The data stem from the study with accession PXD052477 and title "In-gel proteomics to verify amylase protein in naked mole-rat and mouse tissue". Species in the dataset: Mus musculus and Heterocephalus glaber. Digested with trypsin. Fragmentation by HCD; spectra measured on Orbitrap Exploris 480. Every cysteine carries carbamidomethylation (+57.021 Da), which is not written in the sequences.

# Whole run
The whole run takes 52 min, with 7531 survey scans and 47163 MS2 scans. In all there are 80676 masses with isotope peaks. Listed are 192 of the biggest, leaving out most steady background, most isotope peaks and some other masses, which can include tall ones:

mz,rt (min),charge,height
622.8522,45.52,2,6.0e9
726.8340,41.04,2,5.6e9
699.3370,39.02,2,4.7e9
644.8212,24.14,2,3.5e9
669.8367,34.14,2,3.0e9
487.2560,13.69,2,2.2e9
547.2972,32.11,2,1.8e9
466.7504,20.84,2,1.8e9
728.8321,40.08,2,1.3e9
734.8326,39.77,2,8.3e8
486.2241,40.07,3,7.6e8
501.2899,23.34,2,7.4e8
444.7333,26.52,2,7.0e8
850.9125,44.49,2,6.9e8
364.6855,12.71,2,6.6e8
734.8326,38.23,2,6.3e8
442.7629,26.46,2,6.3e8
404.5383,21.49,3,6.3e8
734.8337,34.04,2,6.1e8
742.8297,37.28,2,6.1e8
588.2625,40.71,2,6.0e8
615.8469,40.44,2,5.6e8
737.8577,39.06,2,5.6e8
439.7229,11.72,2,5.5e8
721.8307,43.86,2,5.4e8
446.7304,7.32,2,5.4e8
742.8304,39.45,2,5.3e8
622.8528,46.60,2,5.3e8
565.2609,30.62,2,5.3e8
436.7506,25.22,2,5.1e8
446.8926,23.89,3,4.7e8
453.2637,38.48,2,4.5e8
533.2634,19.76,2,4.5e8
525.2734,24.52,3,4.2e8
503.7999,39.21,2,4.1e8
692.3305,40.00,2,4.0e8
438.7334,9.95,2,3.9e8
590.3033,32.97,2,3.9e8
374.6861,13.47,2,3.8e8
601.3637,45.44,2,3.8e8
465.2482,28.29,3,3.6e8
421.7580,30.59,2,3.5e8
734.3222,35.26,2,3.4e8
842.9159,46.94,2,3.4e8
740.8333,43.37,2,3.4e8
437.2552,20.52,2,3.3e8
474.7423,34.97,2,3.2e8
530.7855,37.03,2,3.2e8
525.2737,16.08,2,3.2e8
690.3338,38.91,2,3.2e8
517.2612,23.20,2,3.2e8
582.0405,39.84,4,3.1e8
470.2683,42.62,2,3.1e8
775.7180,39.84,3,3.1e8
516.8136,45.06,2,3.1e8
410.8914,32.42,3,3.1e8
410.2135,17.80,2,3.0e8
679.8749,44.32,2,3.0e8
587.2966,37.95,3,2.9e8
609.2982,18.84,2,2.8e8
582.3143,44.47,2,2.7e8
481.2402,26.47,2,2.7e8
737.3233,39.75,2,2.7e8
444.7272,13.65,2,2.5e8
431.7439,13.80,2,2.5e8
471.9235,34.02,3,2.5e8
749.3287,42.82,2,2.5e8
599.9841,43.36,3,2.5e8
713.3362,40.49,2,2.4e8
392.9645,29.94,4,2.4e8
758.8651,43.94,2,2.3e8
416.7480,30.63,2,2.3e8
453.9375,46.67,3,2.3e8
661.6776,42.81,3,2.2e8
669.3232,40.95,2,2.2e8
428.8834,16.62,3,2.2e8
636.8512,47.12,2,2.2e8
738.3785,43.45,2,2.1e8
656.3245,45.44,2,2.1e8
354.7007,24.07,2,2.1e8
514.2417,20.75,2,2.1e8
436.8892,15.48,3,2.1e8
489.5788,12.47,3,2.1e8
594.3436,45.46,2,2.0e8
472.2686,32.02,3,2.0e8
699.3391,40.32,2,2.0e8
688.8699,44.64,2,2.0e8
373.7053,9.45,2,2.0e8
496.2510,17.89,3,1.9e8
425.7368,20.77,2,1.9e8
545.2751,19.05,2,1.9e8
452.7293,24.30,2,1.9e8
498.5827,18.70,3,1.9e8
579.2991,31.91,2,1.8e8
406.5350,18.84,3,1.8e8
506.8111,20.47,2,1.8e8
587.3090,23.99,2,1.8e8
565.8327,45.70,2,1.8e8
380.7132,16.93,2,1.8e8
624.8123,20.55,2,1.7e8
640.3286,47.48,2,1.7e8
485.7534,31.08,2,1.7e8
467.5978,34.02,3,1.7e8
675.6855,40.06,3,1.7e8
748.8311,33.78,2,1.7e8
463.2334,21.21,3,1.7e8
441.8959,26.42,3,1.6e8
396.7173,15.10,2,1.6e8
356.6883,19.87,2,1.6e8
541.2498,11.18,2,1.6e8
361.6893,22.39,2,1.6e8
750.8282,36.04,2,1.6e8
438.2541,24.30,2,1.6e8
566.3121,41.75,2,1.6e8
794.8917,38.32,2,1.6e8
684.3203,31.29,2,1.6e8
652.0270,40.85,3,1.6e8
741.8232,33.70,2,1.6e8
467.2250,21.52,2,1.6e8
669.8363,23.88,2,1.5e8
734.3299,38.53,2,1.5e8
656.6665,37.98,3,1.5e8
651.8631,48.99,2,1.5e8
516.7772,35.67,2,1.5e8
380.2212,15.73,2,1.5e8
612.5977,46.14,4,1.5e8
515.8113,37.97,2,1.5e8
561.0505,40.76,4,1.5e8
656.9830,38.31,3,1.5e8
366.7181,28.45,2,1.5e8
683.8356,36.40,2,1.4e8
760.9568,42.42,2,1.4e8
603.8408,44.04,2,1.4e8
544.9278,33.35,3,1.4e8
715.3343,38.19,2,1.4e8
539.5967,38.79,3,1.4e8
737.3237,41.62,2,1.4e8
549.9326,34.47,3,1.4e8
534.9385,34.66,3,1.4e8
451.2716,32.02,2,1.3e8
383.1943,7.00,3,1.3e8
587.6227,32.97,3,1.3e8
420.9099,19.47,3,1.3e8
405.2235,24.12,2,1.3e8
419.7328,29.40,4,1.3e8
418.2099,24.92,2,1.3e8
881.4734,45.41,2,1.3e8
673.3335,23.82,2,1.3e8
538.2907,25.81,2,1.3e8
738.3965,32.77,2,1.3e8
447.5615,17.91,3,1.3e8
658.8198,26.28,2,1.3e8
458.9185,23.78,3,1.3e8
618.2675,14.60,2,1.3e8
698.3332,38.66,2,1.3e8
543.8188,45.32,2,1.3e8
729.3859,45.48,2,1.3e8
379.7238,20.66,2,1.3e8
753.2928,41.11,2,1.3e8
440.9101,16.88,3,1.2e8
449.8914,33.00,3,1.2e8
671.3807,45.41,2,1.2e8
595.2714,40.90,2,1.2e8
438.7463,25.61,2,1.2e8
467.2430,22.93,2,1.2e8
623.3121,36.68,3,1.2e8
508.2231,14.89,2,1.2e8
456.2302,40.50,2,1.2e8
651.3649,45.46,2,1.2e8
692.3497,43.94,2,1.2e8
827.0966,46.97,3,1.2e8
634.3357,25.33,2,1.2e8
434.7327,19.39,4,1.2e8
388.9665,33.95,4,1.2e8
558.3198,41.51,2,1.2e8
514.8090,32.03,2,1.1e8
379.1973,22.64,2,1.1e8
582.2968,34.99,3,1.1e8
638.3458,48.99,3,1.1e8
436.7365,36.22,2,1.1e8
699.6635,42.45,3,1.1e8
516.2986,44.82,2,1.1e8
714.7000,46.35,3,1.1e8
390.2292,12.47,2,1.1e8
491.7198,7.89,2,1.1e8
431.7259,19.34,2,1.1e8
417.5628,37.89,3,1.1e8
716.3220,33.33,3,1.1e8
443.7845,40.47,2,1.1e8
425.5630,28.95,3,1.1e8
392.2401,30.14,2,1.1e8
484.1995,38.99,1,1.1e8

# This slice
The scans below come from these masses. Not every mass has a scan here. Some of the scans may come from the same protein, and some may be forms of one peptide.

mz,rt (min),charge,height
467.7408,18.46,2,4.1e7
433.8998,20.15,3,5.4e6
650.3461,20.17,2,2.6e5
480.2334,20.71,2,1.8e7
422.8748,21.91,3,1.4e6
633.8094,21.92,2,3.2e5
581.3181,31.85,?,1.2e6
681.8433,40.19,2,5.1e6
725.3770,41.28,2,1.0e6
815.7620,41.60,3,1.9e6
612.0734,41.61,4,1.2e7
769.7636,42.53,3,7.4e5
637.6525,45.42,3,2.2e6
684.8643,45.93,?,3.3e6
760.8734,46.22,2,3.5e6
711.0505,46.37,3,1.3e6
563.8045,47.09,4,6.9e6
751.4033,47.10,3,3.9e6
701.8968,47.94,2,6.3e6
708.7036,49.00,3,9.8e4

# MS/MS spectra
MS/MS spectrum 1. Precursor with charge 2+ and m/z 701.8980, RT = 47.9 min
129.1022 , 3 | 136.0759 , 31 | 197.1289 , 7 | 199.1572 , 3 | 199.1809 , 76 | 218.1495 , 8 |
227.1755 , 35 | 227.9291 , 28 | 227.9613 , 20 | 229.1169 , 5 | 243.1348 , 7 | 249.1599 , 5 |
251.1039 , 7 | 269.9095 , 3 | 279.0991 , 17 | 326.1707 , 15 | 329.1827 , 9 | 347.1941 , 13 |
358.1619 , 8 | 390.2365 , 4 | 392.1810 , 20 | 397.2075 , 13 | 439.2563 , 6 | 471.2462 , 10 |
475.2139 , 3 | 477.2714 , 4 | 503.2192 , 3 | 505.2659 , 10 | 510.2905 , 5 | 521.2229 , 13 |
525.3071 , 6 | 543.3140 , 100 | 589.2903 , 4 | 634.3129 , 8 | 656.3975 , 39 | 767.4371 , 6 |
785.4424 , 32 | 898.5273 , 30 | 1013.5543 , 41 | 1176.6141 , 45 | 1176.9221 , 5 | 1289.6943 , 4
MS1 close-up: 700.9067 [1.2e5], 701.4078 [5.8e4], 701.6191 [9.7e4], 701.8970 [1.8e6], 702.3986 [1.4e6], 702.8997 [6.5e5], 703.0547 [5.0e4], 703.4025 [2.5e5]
Leading candidate: LLYDLELPVEAK
Match confidence: 99%
Not ruled out: none close
From: C-1-tetrahydrofolate synthase, cytoplasmic (MTHFD1, A0A0P6K8T9, Heterocephalus glaber)
Marked peaks: y1-H2O 129.1022, imm Y 136.0759, int(PV) 197.1289, a2 199.1809, y2 218.1495, b2 227.1755, int(DL) 229.1169, int(LE) 243.1348, int(YD-CO) 251.1039, int(YD) 279.0991, int(PVE) 326.1707, y3-H2O 329.1827, y3 347.1941, int(DLE) 358.1619, b3 390.2365, int(LYD) 392.1810, int(PVEA) 397.2075, int(ELPV) 439.2563, int(DLEL) 471.2462, a4 477.2714, b4 505.2659, int(YDLE) 521.2229, y5-H2O 525.3071, y5 543.3140, y6 656.3975, y7-H2O 767.4371, y7 785.4424, y8 898.5273, y9 1013.5543, y10 1176.6141, y11 1289.6943

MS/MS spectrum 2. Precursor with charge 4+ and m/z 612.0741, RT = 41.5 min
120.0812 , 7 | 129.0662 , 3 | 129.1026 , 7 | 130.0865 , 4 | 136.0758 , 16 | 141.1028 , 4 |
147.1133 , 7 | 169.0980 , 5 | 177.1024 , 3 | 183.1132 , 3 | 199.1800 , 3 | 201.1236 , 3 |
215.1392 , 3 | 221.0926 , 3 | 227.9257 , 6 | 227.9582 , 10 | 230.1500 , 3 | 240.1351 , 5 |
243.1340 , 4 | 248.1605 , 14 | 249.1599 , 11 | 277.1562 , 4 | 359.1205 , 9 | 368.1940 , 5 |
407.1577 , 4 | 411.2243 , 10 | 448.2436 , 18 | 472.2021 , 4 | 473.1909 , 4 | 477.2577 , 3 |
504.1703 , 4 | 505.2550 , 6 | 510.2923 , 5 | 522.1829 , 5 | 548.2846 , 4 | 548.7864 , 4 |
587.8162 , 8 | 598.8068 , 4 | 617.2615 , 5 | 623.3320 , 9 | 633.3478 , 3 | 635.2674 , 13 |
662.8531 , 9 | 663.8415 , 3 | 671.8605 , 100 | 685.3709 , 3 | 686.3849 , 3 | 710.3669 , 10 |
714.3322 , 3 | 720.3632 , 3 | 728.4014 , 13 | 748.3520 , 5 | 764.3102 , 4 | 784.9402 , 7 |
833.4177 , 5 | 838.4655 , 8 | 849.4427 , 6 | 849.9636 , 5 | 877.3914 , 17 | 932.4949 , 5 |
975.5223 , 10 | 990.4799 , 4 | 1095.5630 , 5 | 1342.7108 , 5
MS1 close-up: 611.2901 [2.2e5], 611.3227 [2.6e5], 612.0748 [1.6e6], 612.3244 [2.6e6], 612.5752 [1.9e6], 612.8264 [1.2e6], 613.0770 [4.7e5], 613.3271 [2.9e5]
Leading candidate: IYGADDIELLPAAQHKAEVYTK
Match confidence: 99%
Not ruled out: none close
From: C-1-tetrahydrofolate synthase, cytoplasmic (MTHFD1, A0A0P6K8T9, Heterocephalus glaber)
Marked peaks: int(GA) 129.0662, y1-H2O 129.1026, y1-NH3 130.0865, imm Y 136.0758, int(PA-CO) 141.1028, y1 147.1133, int(PA) 169.0980, int(IE-CO) 215.1392, int(YG) 221.0926, y2-H2O 230.1500, int(PAA) 240.1351, int(IE) 243.1340, y2 248.1605, a2 249.1599, b2 277.1562, int(GADD) 359.1205, int(PAAQ) 368.1940, int(YGAD) 407.1577, y3 411.2243, y12 3+ 448.2436, int(DDIE) 473.1909, int(PAAQH) 505.2550, y4 510.2923, y10 2+ 587.8162, b6-H2O 617.2615, y11 2+ 623.3320, int(PAAQHK) 633.3478, b6 635.2674, y12-H2O 2+ 662.8531, y12 2+ 671.8605, y6 710.3669, y13 2+ 728.4014, b7 748.3520, y14 2+ 784.9402, y7 838.4655, b8 877.3914, y8 975.5223, b9 990.4799

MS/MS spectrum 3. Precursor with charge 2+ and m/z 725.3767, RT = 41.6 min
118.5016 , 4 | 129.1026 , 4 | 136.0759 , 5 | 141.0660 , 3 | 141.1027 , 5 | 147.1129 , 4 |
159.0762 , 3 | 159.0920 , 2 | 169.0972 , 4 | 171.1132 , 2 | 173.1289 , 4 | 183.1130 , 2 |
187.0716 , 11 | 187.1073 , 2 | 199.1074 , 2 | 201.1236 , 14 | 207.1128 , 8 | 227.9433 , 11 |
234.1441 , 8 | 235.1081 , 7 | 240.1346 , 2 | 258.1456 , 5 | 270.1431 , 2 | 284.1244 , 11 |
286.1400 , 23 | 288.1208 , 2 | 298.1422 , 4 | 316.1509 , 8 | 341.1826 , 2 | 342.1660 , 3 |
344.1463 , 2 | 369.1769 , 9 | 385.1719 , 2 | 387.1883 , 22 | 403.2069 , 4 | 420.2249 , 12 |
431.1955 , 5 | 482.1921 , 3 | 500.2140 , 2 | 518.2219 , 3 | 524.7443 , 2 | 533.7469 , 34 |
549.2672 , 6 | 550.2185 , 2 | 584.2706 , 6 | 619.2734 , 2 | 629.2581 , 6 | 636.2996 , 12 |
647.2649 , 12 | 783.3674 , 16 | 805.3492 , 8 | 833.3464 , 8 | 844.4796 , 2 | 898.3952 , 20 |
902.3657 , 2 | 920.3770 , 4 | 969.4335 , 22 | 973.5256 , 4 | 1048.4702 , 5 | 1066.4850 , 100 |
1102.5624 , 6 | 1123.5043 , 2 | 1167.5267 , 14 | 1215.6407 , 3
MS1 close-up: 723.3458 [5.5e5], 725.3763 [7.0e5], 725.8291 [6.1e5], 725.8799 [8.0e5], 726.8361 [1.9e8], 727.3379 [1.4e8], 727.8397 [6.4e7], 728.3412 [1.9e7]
Leading candidate: AYIEENLELVEK
Match confidence: 90%
Not ruled out: none close
From: C-1-tetrahydrofolate synthase, cytoplasmic (MTHFD1, A0A0P6K8T9, Heterocephalus glaber)
Marked peaks: y1-H2O 129.1026, imm Y 136.0759, y1 147.1129, a2 207.1128, b2 235.1081, y2-H2O 258.1456, y7 844.4796, y8 973.5256, y9 1102.5624, y10 1215.6407

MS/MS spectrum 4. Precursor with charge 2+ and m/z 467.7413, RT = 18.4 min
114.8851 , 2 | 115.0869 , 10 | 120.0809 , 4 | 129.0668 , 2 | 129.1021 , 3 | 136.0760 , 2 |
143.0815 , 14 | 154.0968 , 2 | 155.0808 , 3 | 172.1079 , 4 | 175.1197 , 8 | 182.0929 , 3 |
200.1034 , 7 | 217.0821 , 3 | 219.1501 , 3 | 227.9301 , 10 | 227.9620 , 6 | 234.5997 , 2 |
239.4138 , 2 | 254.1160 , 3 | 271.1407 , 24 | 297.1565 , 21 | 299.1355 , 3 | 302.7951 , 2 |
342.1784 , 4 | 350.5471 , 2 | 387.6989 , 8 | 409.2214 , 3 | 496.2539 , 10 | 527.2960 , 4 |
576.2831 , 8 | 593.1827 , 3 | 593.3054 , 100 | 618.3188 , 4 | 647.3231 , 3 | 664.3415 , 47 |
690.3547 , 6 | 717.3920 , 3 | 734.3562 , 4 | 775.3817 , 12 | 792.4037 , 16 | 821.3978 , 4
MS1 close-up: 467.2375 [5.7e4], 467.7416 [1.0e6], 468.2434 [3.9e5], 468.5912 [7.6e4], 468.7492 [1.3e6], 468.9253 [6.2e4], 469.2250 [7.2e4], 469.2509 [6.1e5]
Leading candidate: AAQAPSSFR
Match confidence: 99%
Not ruled out: none close
From: C-1-tetrahydrofolate synthase, cytoplasmic (MTHFD1, A0A0P6K8T9, Heterocephalus glaber)
Marked peaks: a2 115.0869, imm F 120.0809, b2 143.0815, int(AQ-CO) 172.1079, y1 175.1197, int(AQ) 200.1034, b3-NH3 254.1160, b3 271.1407, y5 2+ 297.1565, b4 342.1784, y7-H2O 2+ 387.6989, y3 409.2214, y4 496.2539, y5-NH3 576.2831, y5 593.3054, y6-NH3 647.3231, y6 664.3415, y7-NH3 775.3817, y7 792.4037

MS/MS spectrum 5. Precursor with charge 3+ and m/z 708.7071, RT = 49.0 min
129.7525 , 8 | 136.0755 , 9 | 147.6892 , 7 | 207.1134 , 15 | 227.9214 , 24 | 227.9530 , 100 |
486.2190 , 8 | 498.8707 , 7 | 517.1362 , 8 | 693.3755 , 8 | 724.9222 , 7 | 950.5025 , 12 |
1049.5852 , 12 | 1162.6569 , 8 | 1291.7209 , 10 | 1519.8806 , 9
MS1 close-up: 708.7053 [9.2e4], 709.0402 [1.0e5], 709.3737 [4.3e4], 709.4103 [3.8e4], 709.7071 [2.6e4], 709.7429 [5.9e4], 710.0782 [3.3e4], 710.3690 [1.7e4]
Leading candidate: AYIEENLELVEKGFSNLR
Match confidence: 90%
Not ruled out: none close
From: C-1-tetrahydrofolate synthase, cytoplasmic (MTHFD1, A0A0P6K8T9, Heterocephalus glaber)
Marked peaks: imm Y 136.0755, a2 207.1134, y6 693.3755, y8 950.5025, y9 1049.5852, y10 1162.6569, y11 1291.7209

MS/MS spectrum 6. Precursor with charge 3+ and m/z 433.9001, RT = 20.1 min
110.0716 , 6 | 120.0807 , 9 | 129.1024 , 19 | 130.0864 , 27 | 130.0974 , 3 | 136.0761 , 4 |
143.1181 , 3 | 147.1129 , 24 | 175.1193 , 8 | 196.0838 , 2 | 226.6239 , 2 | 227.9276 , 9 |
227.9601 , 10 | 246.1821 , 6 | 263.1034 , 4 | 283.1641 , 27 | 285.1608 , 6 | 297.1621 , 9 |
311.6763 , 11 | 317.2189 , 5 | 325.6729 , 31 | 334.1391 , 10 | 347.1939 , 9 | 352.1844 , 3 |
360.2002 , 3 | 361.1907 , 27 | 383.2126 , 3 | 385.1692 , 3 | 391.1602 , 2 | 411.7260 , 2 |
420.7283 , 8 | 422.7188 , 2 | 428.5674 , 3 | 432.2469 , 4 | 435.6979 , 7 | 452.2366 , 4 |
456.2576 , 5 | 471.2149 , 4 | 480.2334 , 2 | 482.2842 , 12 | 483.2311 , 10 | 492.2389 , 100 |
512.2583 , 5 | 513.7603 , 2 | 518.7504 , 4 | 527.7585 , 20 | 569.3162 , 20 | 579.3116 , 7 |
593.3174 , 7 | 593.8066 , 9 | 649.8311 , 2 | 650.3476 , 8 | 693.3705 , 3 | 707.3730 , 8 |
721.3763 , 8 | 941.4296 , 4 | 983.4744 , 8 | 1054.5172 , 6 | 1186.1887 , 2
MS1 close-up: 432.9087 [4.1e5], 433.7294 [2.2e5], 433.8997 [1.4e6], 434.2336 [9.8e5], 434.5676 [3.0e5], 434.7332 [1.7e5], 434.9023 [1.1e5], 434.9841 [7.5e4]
Leading candidate: LARDHGAFDAVK
Match confidence: 99%
Not ruled out: none close
From: C-1-tetrahydrofolate synthase, cytoplasmic (MTHFD1, A0A0P6K8T9, Heterocephalus glaber)
Marked peaks: imm H 110.0716, imm F 120.0807, y1-H2O 129.1024, y1-NH3 130.0864, y1 147.1129, y2 246.1821, int(FD) 263.1034, b5 2+ 297.1621, y3 317.2189, b6 2+ 325.6729, int(AFD) 334.1391, b7-H2O 2+ 352.1844, b7 2+ 361.1907, int(GAFD) 391.1602, y8 2+ 422.7188, y4 432.2469, b4 456.2576, y9 2+ 480.2334, b9-H2O 2+ 483.2311, b9 2+ 492.2389, b10-H2O 2+ 518.7504, b10 2+ 527.7585, y5 579.3116, b5 593.3174, y11 2+ 593.8066, p 2+ 650.3476, y7 707.3730, b7 721.3763, b9 983.4744, b10 1054.5172

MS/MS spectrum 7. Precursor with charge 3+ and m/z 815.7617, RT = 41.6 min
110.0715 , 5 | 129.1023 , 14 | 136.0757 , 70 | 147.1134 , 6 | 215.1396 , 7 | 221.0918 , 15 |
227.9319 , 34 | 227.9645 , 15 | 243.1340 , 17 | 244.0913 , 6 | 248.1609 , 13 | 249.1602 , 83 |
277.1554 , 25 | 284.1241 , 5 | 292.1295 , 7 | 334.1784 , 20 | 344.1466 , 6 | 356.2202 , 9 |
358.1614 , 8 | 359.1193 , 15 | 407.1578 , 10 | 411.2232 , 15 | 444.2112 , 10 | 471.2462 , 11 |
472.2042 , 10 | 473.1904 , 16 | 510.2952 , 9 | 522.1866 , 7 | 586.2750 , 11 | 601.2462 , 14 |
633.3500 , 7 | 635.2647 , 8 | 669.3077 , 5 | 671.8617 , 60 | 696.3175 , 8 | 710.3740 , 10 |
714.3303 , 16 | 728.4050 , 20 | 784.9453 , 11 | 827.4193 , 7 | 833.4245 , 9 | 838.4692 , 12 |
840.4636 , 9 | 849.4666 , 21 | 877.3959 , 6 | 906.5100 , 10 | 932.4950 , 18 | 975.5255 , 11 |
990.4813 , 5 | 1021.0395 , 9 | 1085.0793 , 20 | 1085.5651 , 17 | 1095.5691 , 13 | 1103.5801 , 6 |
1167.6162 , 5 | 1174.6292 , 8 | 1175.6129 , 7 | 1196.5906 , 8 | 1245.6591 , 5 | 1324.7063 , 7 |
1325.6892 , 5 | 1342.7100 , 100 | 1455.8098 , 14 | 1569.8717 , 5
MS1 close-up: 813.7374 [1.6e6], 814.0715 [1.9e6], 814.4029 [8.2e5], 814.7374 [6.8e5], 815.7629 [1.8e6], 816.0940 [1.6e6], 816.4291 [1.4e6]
Same neutral mass as scan 2, in a different charge state and at about the same time. Recurring here: that scan's y3, y4, y6, y7, y8, y12 2+, y13 2+ and y14 2+.
Leading candidate: IYGADDIELLPAAQHKAEVYTK
Match confidence: 99%
Not ruled out: none close
From: C-1-tetrahydrofolate synthase, cytoplasmic (MTHFD1, A0A0P6K8T9, Heterocephalus glaber)
Marked peaks: imm H 110.0715, y1-H2O 129.1023, imm Y 136.0757, y1 147.1134, int(IE-CO) 215.1396, int(YG) 221.0918, int(IE) 243.1340, int(GAD) 244.0913, y2 248.1609, a2 249.1602, b2 277.1554, int(YGA) 292.1295, b3 334.1784, int(DDI) 344.1466, int(IEL) 356.2202, int(DIE) 358.1614, int(GADD) 359.1193, int(YGAD) 407.1578, y3 411.2232, int(DIEL) 471.2462, int(DDIE) 473.1904, y4 510.2952, int(PAAQHK) 633.3500, b6 635.2647, y12 2+ 671.8617, y6 710.3740, y13 2+ 728.4050, y14 2+ 784.9453, y7 838.4692, y15-H2O 2+ 840.4636, y15 2+ 849.4666, b8 877.3959, y8 975.5255, b9 990.4813, y18 2+ 1021.0395, y20 2+ 1085.0793, b10-H2O 1085.5651, b10 1103.5801, y10 1174.6292, y11 1245.6591, y12-H2O 1324.7063, y12-NH3 1325.6892, b13 1342.7100, y13 1455.8098

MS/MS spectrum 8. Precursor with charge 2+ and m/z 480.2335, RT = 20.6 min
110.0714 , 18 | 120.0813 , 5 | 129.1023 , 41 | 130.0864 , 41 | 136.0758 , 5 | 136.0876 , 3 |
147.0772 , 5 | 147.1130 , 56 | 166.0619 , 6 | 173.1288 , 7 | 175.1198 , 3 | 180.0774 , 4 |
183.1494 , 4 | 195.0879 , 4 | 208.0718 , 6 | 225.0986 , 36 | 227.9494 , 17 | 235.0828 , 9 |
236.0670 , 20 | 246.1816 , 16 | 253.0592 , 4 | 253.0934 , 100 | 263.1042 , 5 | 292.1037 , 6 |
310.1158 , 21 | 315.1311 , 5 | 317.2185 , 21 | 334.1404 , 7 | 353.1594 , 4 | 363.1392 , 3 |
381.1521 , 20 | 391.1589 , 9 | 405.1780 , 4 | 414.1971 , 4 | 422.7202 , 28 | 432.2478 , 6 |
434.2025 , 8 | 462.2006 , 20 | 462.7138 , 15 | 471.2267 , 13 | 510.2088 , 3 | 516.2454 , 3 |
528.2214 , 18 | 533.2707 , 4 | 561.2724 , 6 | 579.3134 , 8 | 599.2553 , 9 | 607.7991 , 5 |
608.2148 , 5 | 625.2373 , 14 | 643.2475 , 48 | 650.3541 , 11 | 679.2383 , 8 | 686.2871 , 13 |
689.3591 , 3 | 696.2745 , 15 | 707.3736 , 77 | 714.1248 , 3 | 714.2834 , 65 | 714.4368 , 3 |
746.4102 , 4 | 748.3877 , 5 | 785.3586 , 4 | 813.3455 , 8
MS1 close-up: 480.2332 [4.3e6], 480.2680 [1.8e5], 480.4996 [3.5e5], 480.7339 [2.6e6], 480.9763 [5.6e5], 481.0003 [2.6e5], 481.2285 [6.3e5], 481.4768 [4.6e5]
Compared with scan 6, the neutral mass is about 340.23 Da lighter. Shared peaks include scan 6's y1, y2, y3, y4, y5, y7 and y8 2+. Shifted by that mass: scan 6's b5 to 253.0934 (b2 here), b7 to 381.1521 (b4 here), b9 to 643.2475 (b6 here), b10 to 714.2834 (b7 here).
Leading candidate: DHGAFDAVK
Match confidence: 99%
Not ruled out: none close
From: C-1-tetrahydrofolate synthase, cytoplasmic (MTHFD1, A0A0P6K8T9, Heterocephalus glaber)
Marked peaks: imm H 110.0714, imm F 120.0813, y1-H2O 129.1023, y1-NH3 130.0864, y1 147.1130, int(HG) 195.0879, a2 225.0986, b2-H2O 235.0828, y2 246.1816, b2 253.0934, int(FD) 263.1042, b3-H2O 292.1037, b3 310.1158, y3 317.2185, int(AFD) 334.1404, a4 353.1594, b4-H2O 363.1392, b4 381.1521, int(GAFD) 391.1589, int(AFDA) 405.1780, y8 2+ 422.7202, y4 432.2478, p-H2O 2+ 471.2267, b5-H2O 510.2088, b5 528.2214, y5 579.3134, b6-H2O 625.2373, b6 643.2475, y6 650.3541, a7 686.2871, y7-H2O 689.3591, b7-H2O 696.2745, y7 707.3736, b7 714.2834

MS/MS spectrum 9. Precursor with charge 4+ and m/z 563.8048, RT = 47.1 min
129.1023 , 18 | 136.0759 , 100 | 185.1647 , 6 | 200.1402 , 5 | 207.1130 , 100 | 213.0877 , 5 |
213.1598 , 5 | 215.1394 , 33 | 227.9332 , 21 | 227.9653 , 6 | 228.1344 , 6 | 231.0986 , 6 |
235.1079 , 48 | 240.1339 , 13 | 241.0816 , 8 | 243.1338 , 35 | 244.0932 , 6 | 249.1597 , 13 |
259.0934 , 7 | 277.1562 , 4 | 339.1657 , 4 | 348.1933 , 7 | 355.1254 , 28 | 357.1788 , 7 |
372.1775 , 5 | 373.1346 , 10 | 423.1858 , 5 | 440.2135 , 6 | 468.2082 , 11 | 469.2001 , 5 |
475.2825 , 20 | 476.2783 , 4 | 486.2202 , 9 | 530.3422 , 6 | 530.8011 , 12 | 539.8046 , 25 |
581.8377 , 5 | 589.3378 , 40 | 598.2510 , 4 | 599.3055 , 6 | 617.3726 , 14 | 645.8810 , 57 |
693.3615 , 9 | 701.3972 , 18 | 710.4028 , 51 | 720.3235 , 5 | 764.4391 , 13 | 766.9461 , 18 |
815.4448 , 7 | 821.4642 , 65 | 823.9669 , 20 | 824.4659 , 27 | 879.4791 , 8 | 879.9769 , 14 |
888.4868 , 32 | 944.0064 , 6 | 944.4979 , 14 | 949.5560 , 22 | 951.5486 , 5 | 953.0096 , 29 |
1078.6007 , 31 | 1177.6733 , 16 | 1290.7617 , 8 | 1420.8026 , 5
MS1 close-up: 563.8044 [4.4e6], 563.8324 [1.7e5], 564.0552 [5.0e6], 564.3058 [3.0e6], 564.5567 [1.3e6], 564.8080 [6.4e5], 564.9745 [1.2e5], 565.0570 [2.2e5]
Relative to scan 5, the neutral mass is about 128.09 Da heavier. Moved by the same mass: that scan's y6 to 821.4642 (y7 here), y8 to 1078.6007 (y9 here), y9 to 1177.6733 (y10 here), y10 to 1290.7617 (y11 here).
Leading candidate: AYIEENLELVEKGFSNLRK
Match confidence: 99%
Not ruled out: none close
From: C-1-tetrahydrofolate synthase, cytoplasmic (MTHFD1, A0A0P6K8T9, Heterocephalus glaber)
Marked peaks: y1-H2O 129.1023, imm Y 136.0759, int(LV-CO) 185.1647, y3-NH3 2+ 200.1402, a2 207.1130, int(LV) 213.1598, int(IE-CO) 215.1394, int(NL) 228.1344, int(EE-CO) 231.0986, b2 235.1079, int(EE-H2O) 241.0816, int(IE) 243.1338, int(EN) 244.0932, int(YI-CO) 249.1597, int(EE) 259.0934, int(YI) 277.1562, int(ENL-H2O) 339.1657, b3 348.1933, int(EEN-H2O) 355.1254, int(ENL) 357.1788, int(IEE) 372.1775, int(EEN) 373.1346, y8 2+ 475.2825, int(IEEN) 486.2202, y4 530.3422, y9-H2O 2+ 530.8011, y9 2+ 539.8046, y10 2+ 589.3378, y5 617.3726, y11 2+ 645.8810, y12-H2O 2+ 701.3972, y12 2+ 710.4028, b6 720.3235, y6 764.4391, y13 2+ 766.9461, y14-NH3 2+ 815.4448, y7 821.4642, y14 2+ 823.9669, y14 2+ 13C 824.4659, y15-H2O 2+ 879.4791, y15-NH3 2+ 879.9769, y15 2+ 888.4868, y16-H2O 2+ 944.0064, y16-NH3 2+ 944.4979, y8 949.5560, y16 2+ 953.0096, y9 1078.6007, y10 1177.6733, y11 1290.7617

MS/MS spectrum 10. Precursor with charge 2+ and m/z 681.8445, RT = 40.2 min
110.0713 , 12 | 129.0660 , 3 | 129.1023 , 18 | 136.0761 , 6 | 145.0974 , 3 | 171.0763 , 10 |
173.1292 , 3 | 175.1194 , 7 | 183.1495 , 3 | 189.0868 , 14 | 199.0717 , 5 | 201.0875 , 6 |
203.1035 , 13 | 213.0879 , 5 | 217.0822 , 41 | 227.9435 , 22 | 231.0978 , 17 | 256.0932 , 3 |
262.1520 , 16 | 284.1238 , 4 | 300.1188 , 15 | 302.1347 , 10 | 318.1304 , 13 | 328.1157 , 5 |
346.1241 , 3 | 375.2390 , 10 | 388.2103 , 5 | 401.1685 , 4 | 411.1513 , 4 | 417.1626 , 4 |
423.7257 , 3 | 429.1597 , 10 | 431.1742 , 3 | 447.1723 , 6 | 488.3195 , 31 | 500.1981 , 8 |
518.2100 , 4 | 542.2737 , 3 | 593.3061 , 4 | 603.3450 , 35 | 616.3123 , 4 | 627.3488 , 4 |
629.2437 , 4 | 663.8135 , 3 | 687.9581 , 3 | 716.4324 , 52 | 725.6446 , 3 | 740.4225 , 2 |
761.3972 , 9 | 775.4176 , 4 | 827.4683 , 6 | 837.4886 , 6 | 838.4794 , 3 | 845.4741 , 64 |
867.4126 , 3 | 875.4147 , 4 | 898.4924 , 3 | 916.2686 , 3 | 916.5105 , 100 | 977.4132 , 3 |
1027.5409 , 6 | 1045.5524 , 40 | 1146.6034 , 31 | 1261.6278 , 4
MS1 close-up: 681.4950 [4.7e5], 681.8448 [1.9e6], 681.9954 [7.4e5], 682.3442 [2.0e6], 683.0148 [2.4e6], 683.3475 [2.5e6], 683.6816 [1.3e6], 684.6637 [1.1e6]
Leading candidate: TDTEAELDLISR
Match confidence: 99%
Not ruled out: none close
From: C-1-tetrahydrofolate synthase, cytoplasmic (MTHFD1, A0A0P6K8T9, Heterocephalus glaber)
Marked peaks: y1 175.1194, a2 189.0868, b2-H2O 199.0717, int(EA) 201.0875, int(TE-CO) 203.1035, int(TE-H2O) 213.0879, b2 217.0822, int(TE) 231.0978, y2 262.1520, int(TEA-H2O) 284.1238, b3-H2O 300.1188, int(TEA) 302.1347, b3 318.1304, int(DTE-H2O) 328.1157, int(DTE) 346.1241, y3 375.2390, int(DTEA) 417.1626, b4-H2O 429.1597, b4 447.1723, y4 488.3195, b5-H2O 500.1981, b5 518.2100, y5 603.3450, b6-H2O 629.2437, y6 716.4324, y7-H2O 827.4683, y7 845.4741, y8-H2O 898.4924, y8 916.5105, y9-H2O 1027.5409, y9 1045.5524, y10 1146.6034, y11 1261.6278

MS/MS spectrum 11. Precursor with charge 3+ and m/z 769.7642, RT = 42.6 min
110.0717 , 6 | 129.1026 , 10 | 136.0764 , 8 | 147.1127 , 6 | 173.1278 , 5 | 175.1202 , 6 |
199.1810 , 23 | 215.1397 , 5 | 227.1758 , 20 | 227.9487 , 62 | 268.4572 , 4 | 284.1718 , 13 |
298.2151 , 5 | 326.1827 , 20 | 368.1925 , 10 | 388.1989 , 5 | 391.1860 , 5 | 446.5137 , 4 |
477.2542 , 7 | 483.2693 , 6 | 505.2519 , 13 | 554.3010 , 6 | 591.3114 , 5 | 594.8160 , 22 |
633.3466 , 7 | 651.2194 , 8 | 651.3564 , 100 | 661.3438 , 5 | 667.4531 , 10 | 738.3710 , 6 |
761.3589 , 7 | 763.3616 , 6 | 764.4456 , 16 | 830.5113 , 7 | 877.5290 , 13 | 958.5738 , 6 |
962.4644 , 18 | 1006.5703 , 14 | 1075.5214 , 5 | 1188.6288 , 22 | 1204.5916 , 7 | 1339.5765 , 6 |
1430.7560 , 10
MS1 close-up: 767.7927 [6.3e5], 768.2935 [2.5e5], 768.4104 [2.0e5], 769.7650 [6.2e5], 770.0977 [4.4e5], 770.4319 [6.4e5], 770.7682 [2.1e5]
Leading candidate: IIAQKIYGADDIELLPAAQHK
Match confidence: 99%
Not ruled out: none close
From: C-1-tetrahydrofolate synthase, cytoplasmic (MTHFD1, A0A0P6K8T9, Heterocephalus glaber)
Marked peaks: imm H 110.0717, y1-H2O 129.1026, imm Y 136.0764, y1 147.1127, a2 199.1810, b2 227.1758, y2 284.1718, b3 298.2151, y6 2+ 326.1827, int(PAAQ) 368.1925, y4 483.2693, int(PAAQH) 505.2519, y5 554.3010, b11 2+ 594.8160, y6 651.3564, b6 667.4531, y7 764.4456, b7 830.5113, y8 877.5290, b9 958.5738, y9 1006.5703, b11 1188.6288, b13 1430.7560

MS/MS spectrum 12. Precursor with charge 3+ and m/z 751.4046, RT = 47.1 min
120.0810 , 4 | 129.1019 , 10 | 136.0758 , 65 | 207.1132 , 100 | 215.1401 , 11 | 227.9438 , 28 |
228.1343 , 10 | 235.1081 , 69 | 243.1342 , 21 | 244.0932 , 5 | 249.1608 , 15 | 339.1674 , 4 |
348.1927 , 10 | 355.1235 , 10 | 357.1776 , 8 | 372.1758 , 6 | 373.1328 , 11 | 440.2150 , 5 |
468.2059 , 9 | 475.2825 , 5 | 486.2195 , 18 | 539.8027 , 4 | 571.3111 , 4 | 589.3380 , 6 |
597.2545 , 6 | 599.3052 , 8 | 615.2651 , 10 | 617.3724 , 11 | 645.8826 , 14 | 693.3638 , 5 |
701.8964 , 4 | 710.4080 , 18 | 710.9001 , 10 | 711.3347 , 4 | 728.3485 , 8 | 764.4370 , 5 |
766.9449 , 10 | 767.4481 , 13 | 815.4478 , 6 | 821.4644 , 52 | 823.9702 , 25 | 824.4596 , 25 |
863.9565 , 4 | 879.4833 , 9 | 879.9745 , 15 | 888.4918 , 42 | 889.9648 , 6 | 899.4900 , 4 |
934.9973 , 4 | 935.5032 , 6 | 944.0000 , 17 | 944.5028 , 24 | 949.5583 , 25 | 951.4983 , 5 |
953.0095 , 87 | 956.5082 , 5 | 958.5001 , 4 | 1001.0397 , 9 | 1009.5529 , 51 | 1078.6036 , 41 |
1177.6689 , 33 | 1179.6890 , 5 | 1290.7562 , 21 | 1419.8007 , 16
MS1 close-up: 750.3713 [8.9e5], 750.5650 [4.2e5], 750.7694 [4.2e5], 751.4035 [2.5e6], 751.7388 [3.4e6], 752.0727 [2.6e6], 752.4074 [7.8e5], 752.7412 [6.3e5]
The same neutral mass as scan 9, at another charge and at about the same time. Recurring here: scan 9's y10 2+, y11, y11 2+, y12 2+, y13 2+, y14 2+, y15 2+ and y16 2+.
Leading candidate: AYIEENLELVEKGFSNLRK
Match confidence: 99%
Not ruled out: none close
From: C-1-tetrahydrofolate synthase, cytoplasmic (MTHFD1, A0A0P6K8T9, Heterocephalus glaber)
Marked peaks: imm F 120.0810, y1-H2O 129.1019, imm Y 136.0758, a2 207.1132, int(IE-CO) 215.1401, int(NL) 228.1343, b2 235.1081, int(IE) 243.1342, int(EN) 244.0932, int(ENL-H2O) 339.1674, b3 348.1927, int(ENL) 357.1776, int(IEE) 372.1758, y8 2+ 475.2825, int(IEEN) 486.2195, y9 2+ 539.8027, y10 2+ 589.3380, y5 617.3724, y11 2+ 645.8826, y12-NH3 2+ 701.8964, y12 2+ 710.4080, y6 764.4370, y13 2+ 766.9449, y13 2+ 13C 767.4481, y14-NH3 2+ 815.4478, y7 821.4644, y14 2+ 823.9702, y15-H2O 2+ 879.4833, y15-NH3 2+ 879.9745, y15 2+ 888.4918, y16-H2O 2+ 944.0000, y16-NH3 2+ 944.5028, y8 949.5583, y16 2+ 953.0095, y17-NH3 2+ 1001.0397, y17 2+ 1009.5529, y9 1078.6036, y10 1177.6689, y11 1290.7562, y12 1419.8007

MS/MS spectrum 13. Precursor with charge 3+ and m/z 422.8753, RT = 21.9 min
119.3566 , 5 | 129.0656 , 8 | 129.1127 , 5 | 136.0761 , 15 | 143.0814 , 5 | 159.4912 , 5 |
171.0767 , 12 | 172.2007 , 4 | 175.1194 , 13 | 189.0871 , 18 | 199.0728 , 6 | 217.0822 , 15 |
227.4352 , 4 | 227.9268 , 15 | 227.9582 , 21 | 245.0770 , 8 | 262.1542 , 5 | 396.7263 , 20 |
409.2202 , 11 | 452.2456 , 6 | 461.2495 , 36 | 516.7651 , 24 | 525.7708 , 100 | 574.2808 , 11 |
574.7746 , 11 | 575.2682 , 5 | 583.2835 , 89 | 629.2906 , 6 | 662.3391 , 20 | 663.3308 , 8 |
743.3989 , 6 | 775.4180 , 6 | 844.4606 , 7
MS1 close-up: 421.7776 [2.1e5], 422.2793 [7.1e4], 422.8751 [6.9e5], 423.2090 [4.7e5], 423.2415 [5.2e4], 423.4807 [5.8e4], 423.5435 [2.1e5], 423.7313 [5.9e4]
Leading candidate: TDEEINRFSR
Match confidence: 99%
Not ruled out: none close
From: C-1-tetrahydrofolate synthase, cytoplasmic (MTHFD1, A0A0P6K8T9, Heterocephalus glaber)
Marked peaks: imm R 129.1127, y1 175.1194, a2 189.0871, b2-H2O 199.0728, b2 217.0822, int(DE) 245.0770, y2 262.1542, y6 2+ 396.7263, y3 409.2202, y7-H2O 2+ 452.2456, y7 2+ 461.2495, y8-H2O 2+ 516.7651, y8 2+ 525.7708, y9-H2O 2+ 574.2808, y9-NH3 2+ 574.7746, y9 2+ 583.2835, y5-NH3 662.3391, y6-NH3 775.4180

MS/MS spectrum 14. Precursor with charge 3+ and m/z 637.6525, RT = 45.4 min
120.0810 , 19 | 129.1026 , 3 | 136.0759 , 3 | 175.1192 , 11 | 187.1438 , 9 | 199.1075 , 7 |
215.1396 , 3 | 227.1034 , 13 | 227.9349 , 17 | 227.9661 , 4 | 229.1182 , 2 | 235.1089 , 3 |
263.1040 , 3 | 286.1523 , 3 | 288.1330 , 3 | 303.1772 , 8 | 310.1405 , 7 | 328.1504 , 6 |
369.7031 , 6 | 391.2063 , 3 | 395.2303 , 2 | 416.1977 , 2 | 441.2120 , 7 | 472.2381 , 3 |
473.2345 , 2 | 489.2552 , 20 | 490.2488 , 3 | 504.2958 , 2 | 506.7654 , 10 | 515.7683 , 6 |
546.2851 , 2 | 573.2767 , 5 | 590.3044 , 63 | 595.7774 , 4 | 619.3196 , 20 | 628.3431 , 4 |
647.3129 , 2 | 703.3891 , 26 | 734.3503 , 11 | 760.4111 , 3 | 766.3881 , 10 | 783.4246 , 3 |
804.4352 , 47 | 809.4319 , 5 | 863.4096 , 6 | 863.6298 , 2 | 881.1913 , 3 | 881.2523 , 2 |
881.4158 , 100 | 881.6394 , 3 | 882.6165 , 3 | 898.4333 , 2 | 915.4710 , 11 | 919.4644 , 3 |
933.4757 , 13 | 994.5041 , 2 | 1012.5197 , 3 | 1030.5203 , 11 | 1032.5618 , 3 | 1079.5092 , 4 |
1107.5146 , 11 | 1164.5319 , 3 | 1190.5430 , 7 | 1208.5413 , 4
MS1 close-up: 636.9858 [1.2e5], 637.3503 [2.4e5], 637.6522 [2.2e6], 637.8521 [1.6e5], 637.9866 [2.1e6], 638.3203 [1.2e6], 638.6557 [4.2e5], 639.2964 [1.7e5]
Leading candidate: FSRLDFDPETITWQR
Match confidence: 99%
Not ruled out: none close
From: C-1-tetrahydrofolate synthase, cytoplasmic (MTHFD1, A0A0P6K8T9, Heterocephalus glaber)
Marked peaks: imm F 120.0810, y1 175.1192, int(TI-CO) 187.1438, int(PE-CO) 199.1075, int(TI) 215.1396, int(PE) 227.1034, int(LD) 229.1182, b2 235.1089, int(DF) 263.1040, y2-NH3 286.1523, int(TW) 288.1330, y2 303.1772, int(PET-H2O) 310.1405, int(PET) 328.1504, b3 391.2063, b7 2+ 441.2120, y3 489.2552, b4 504.2958, y8-H2O 2+ 506.7654, y8 2+ 515.7683, y9 2+ 573.2767, y4 590.3044, b10-H2O 2+ 595.7774, b5 619.3196, y5 703.3891, b6 766.3881, y6 804.4352, b7-H2O 863.4096, b7 881.4158, y7-H2O 915.4710, y7 933.4757, y8-H2O 1012.5197, y8 1030.5203, a9 1079.5092, b9 1107.5146, b10-H2O 1190.5430, b10 1208.5413

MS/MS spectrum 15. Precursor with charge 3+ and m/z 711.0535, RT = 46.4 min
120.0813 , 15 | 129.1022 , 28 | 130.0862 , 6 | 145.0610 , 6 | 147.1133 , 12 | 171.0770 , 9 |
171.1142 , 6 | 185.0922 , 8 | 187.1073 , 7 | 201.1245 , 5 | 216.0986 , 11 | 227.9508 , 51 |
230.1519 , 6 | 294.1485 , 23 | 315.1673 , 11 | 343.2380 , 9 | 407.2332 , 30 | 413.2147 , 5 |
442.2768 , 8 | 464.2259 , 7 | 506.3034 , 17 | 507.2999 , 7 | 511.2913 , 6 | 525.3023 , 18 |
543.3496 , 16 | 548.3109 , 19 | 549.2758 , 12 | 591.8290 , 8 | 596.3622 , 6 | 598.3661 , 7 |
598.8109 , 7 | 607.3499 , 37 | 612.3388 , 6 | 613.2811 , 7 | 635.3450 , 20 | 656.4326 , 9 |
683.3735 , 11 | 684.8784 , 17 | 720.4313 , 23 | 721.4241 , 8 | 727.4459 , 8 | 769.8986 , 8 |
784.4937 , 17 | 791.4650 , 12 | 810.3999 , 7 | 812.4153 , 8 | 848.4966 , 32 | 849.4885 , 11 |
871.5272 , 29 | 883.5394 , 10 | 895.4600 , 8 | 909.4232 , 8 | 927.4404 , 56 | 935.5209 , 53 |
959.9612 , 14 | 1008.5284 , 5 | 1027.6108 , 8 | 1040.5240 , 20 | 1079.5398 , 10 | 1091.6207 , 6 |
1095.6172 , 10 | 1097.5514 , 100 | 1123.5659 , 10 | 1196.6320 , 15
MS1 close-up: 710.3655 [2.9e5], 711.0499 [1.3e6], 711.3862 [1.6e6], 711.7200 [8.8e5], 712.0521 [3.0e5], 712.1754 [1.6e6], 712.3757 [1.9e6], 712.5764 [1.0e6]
Leading candidate: KGEPISAEDLGVSGALTVLM(+15.99)K
Match confidence: 99%
Not ruled out: none close
From: C-1-tetrahydrofolate synthase, cytoplasmic (MTHFD1, A0A0P6K8T9, Heterocephalus glaber)
Marked peaks: y1-H2O 129.1022, y1-NH3 130.0862, int(SG) 145.0610, y1 147.1133, int(LG) 171.1142, int(VS) 187.1073, int(IS) 201.1245, int(SGA) 216.0986, y2-CH4SO 230.1519, y2 294.1485, b3 315.1673, y3 407.2332, b9 2+ 464.2259, y4 506.3034, b5-H2O 507.2999, b5 525.3023, y5-CH4SO 543.3496, b11 2+ 549.2758, b12 2+ 598.8109, y5 607.3499, b6 612.3388, int(PISAED) 613.2811, y6-CH4SO 656.4326, b7 683.3735, y6 720.4313, y8-CH4SO 784.4937, y7 791.4650, b8 812.4153, y8 848.4966, y9-CH4SO 871.5272, b9-H2O 909.4232, b9 927.4404, y9 935.5209, y11-CH4SO 1027.6108, b10 1040.5240, b11-H2O 1079.5398, y11 1091.6207, b11 1097.5514, b12 1196.6320

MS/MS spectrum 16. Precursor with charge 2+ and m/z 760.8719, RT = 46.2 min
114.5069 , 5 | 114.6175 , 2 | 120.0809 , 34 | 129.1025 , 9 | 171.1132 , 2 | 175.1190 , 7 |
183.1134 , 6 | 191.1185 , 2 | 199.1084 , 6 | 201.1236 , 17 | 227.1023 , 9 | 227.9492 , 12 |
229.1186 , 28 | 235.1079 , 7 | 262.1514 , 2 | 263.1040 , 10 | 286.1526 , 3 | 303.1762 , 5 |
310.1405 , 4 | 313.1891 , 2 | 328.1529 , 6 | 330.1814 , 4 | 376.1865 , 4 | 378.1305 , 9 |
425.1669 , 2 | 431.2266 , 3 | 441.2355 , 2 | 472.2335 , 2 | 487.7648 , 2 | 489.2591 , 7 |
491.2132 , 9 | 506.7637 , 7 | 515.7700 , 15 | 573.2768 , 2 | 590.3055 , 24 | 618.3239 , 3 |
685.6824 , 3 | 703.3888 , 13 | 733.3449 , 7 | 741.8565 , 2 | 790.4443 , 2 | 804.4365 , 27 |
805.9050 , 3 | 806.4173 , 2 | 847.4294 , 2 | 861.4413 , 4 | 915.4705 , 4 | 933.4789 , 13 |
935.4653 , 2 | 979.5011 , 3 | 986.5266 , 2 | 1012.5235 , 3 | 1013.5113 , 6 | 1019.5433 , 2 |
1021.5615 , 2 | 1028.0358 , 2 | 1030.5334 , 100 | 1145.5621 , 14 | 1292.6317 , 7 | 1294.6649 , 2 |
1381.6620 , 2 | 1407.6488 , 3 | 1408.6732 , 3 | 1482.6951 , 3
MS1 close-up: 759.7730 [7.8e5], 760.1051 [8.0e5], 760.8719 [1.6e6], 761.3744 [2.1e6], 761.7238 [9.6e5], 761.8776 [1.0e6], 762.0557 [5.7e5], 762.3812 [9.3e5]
Compared with scan 14, the neutral mass is about 390.21 Da lighter. The peaks in common include scan 14's y2, y3, y4, y5, y6, y7, y8 and y8 2+. Shifted by that mass: scan 14's b5 to 229.1186 (b2 here), b6 to 376.1865 (b3 here), b7 to 491.2132 (b4 here).
Leading candidate: LDFDPETITWQR
Match confidence: 99%
Not ruled out: none close
From: C-1-tetrahydrofolate synthase, cytoplasmic (MTHFD1, A0A0P6K8T9, Heterocephalus glaber)
Marked peaks: imm F 120.0809, y1 175.1190, int(PE-CO) 199.1084, a2 201.1236, int(PE) 227.1023, b2 229.1186, int(DF-CO) 235.1079, int(DF) 263.1040, y2-NH3 286.1526, y2 303.1762, int(PET-H2O) 310.1405, int(PET) 328.1529, b3 376.1865, int(DFD) 378.1305, int(PETI) 441.2355, y3-NH3 472.2335, y3 489.2591, b4 491.2132, y8-H2O 2+ 506.7637, y8 2+ 515.7700, y4 590.3055, y5 703.3888, y6 804.4365, y7-H2O 915.4705, y7 933.4789, y8-H2O 1012.5235, y8-NH3 1013.5113, y8 1030.5334, y9 1145.5621, y10 1292.6317, y11 1407.6488

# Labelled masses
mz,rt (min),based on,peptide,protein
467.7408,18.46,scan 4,AAQAPSSFR,MTHFD1
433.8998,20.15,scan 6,LARDHGAFDAVK,MTHFD1
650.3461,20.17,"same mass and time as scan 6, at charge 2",LARDHGAFDAVK,MTHFD1
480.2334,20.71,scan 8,DHGAFDAVK,MTHFD1
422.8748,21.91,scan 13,TDEEINRFSR,MTHFD1
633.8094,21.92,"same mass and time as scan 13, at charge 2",TDEEINRFSR,MTHFD1
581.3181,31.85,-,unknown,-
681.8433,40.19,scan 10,TDTEAELDLISR,MTHFD1
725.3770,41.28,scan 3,AYIEENLELVEK,MTHFD1
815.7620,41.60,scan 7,IYGADDIELLPAAQHKAEVYTK,MTHFD1
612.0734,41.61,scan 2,IYGADDIELLPAAQHKAEVYTK,MTHFD1
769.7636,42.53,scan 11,IIAQKIYGADDIELLPAAQHK,MTHFD1
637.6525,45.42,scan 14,FSRLDFDPETITWQR,MTHFD1
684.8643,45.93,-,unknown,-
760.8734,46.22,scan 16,LDFDPETITWQR,MTHFD1
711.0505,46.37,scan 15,KGEPISAEDLGVSGALTVLM(+15.99)K,MTHFD1
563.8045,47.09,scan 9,AYIEENLELVEKGFSNLRK,MTHFD1
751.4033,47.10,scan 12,AYIEENLELVEKGFSNLRK,MTHFD1
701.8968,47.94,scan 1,LLYDLELPVEAK,MTHFD1
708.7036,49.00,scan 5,AYIEENLELVEKGFSNLR,MTHFD1

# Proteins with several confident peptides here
- Scans 1, 2, 3, 4, 5, 6, 7, 8, 9, 10, 11, 12, 13, 14, 15 and 16: 14 peptides of C-1-tetrahydrofolate synthase, cytoplasmic (MTHFD1, A0A0P6K8T9, Heterocephalus glaber). These scans cover residues 511-532, 596-616, 722-740, 761-784, 805-825 and 828-854 of its 935 residues.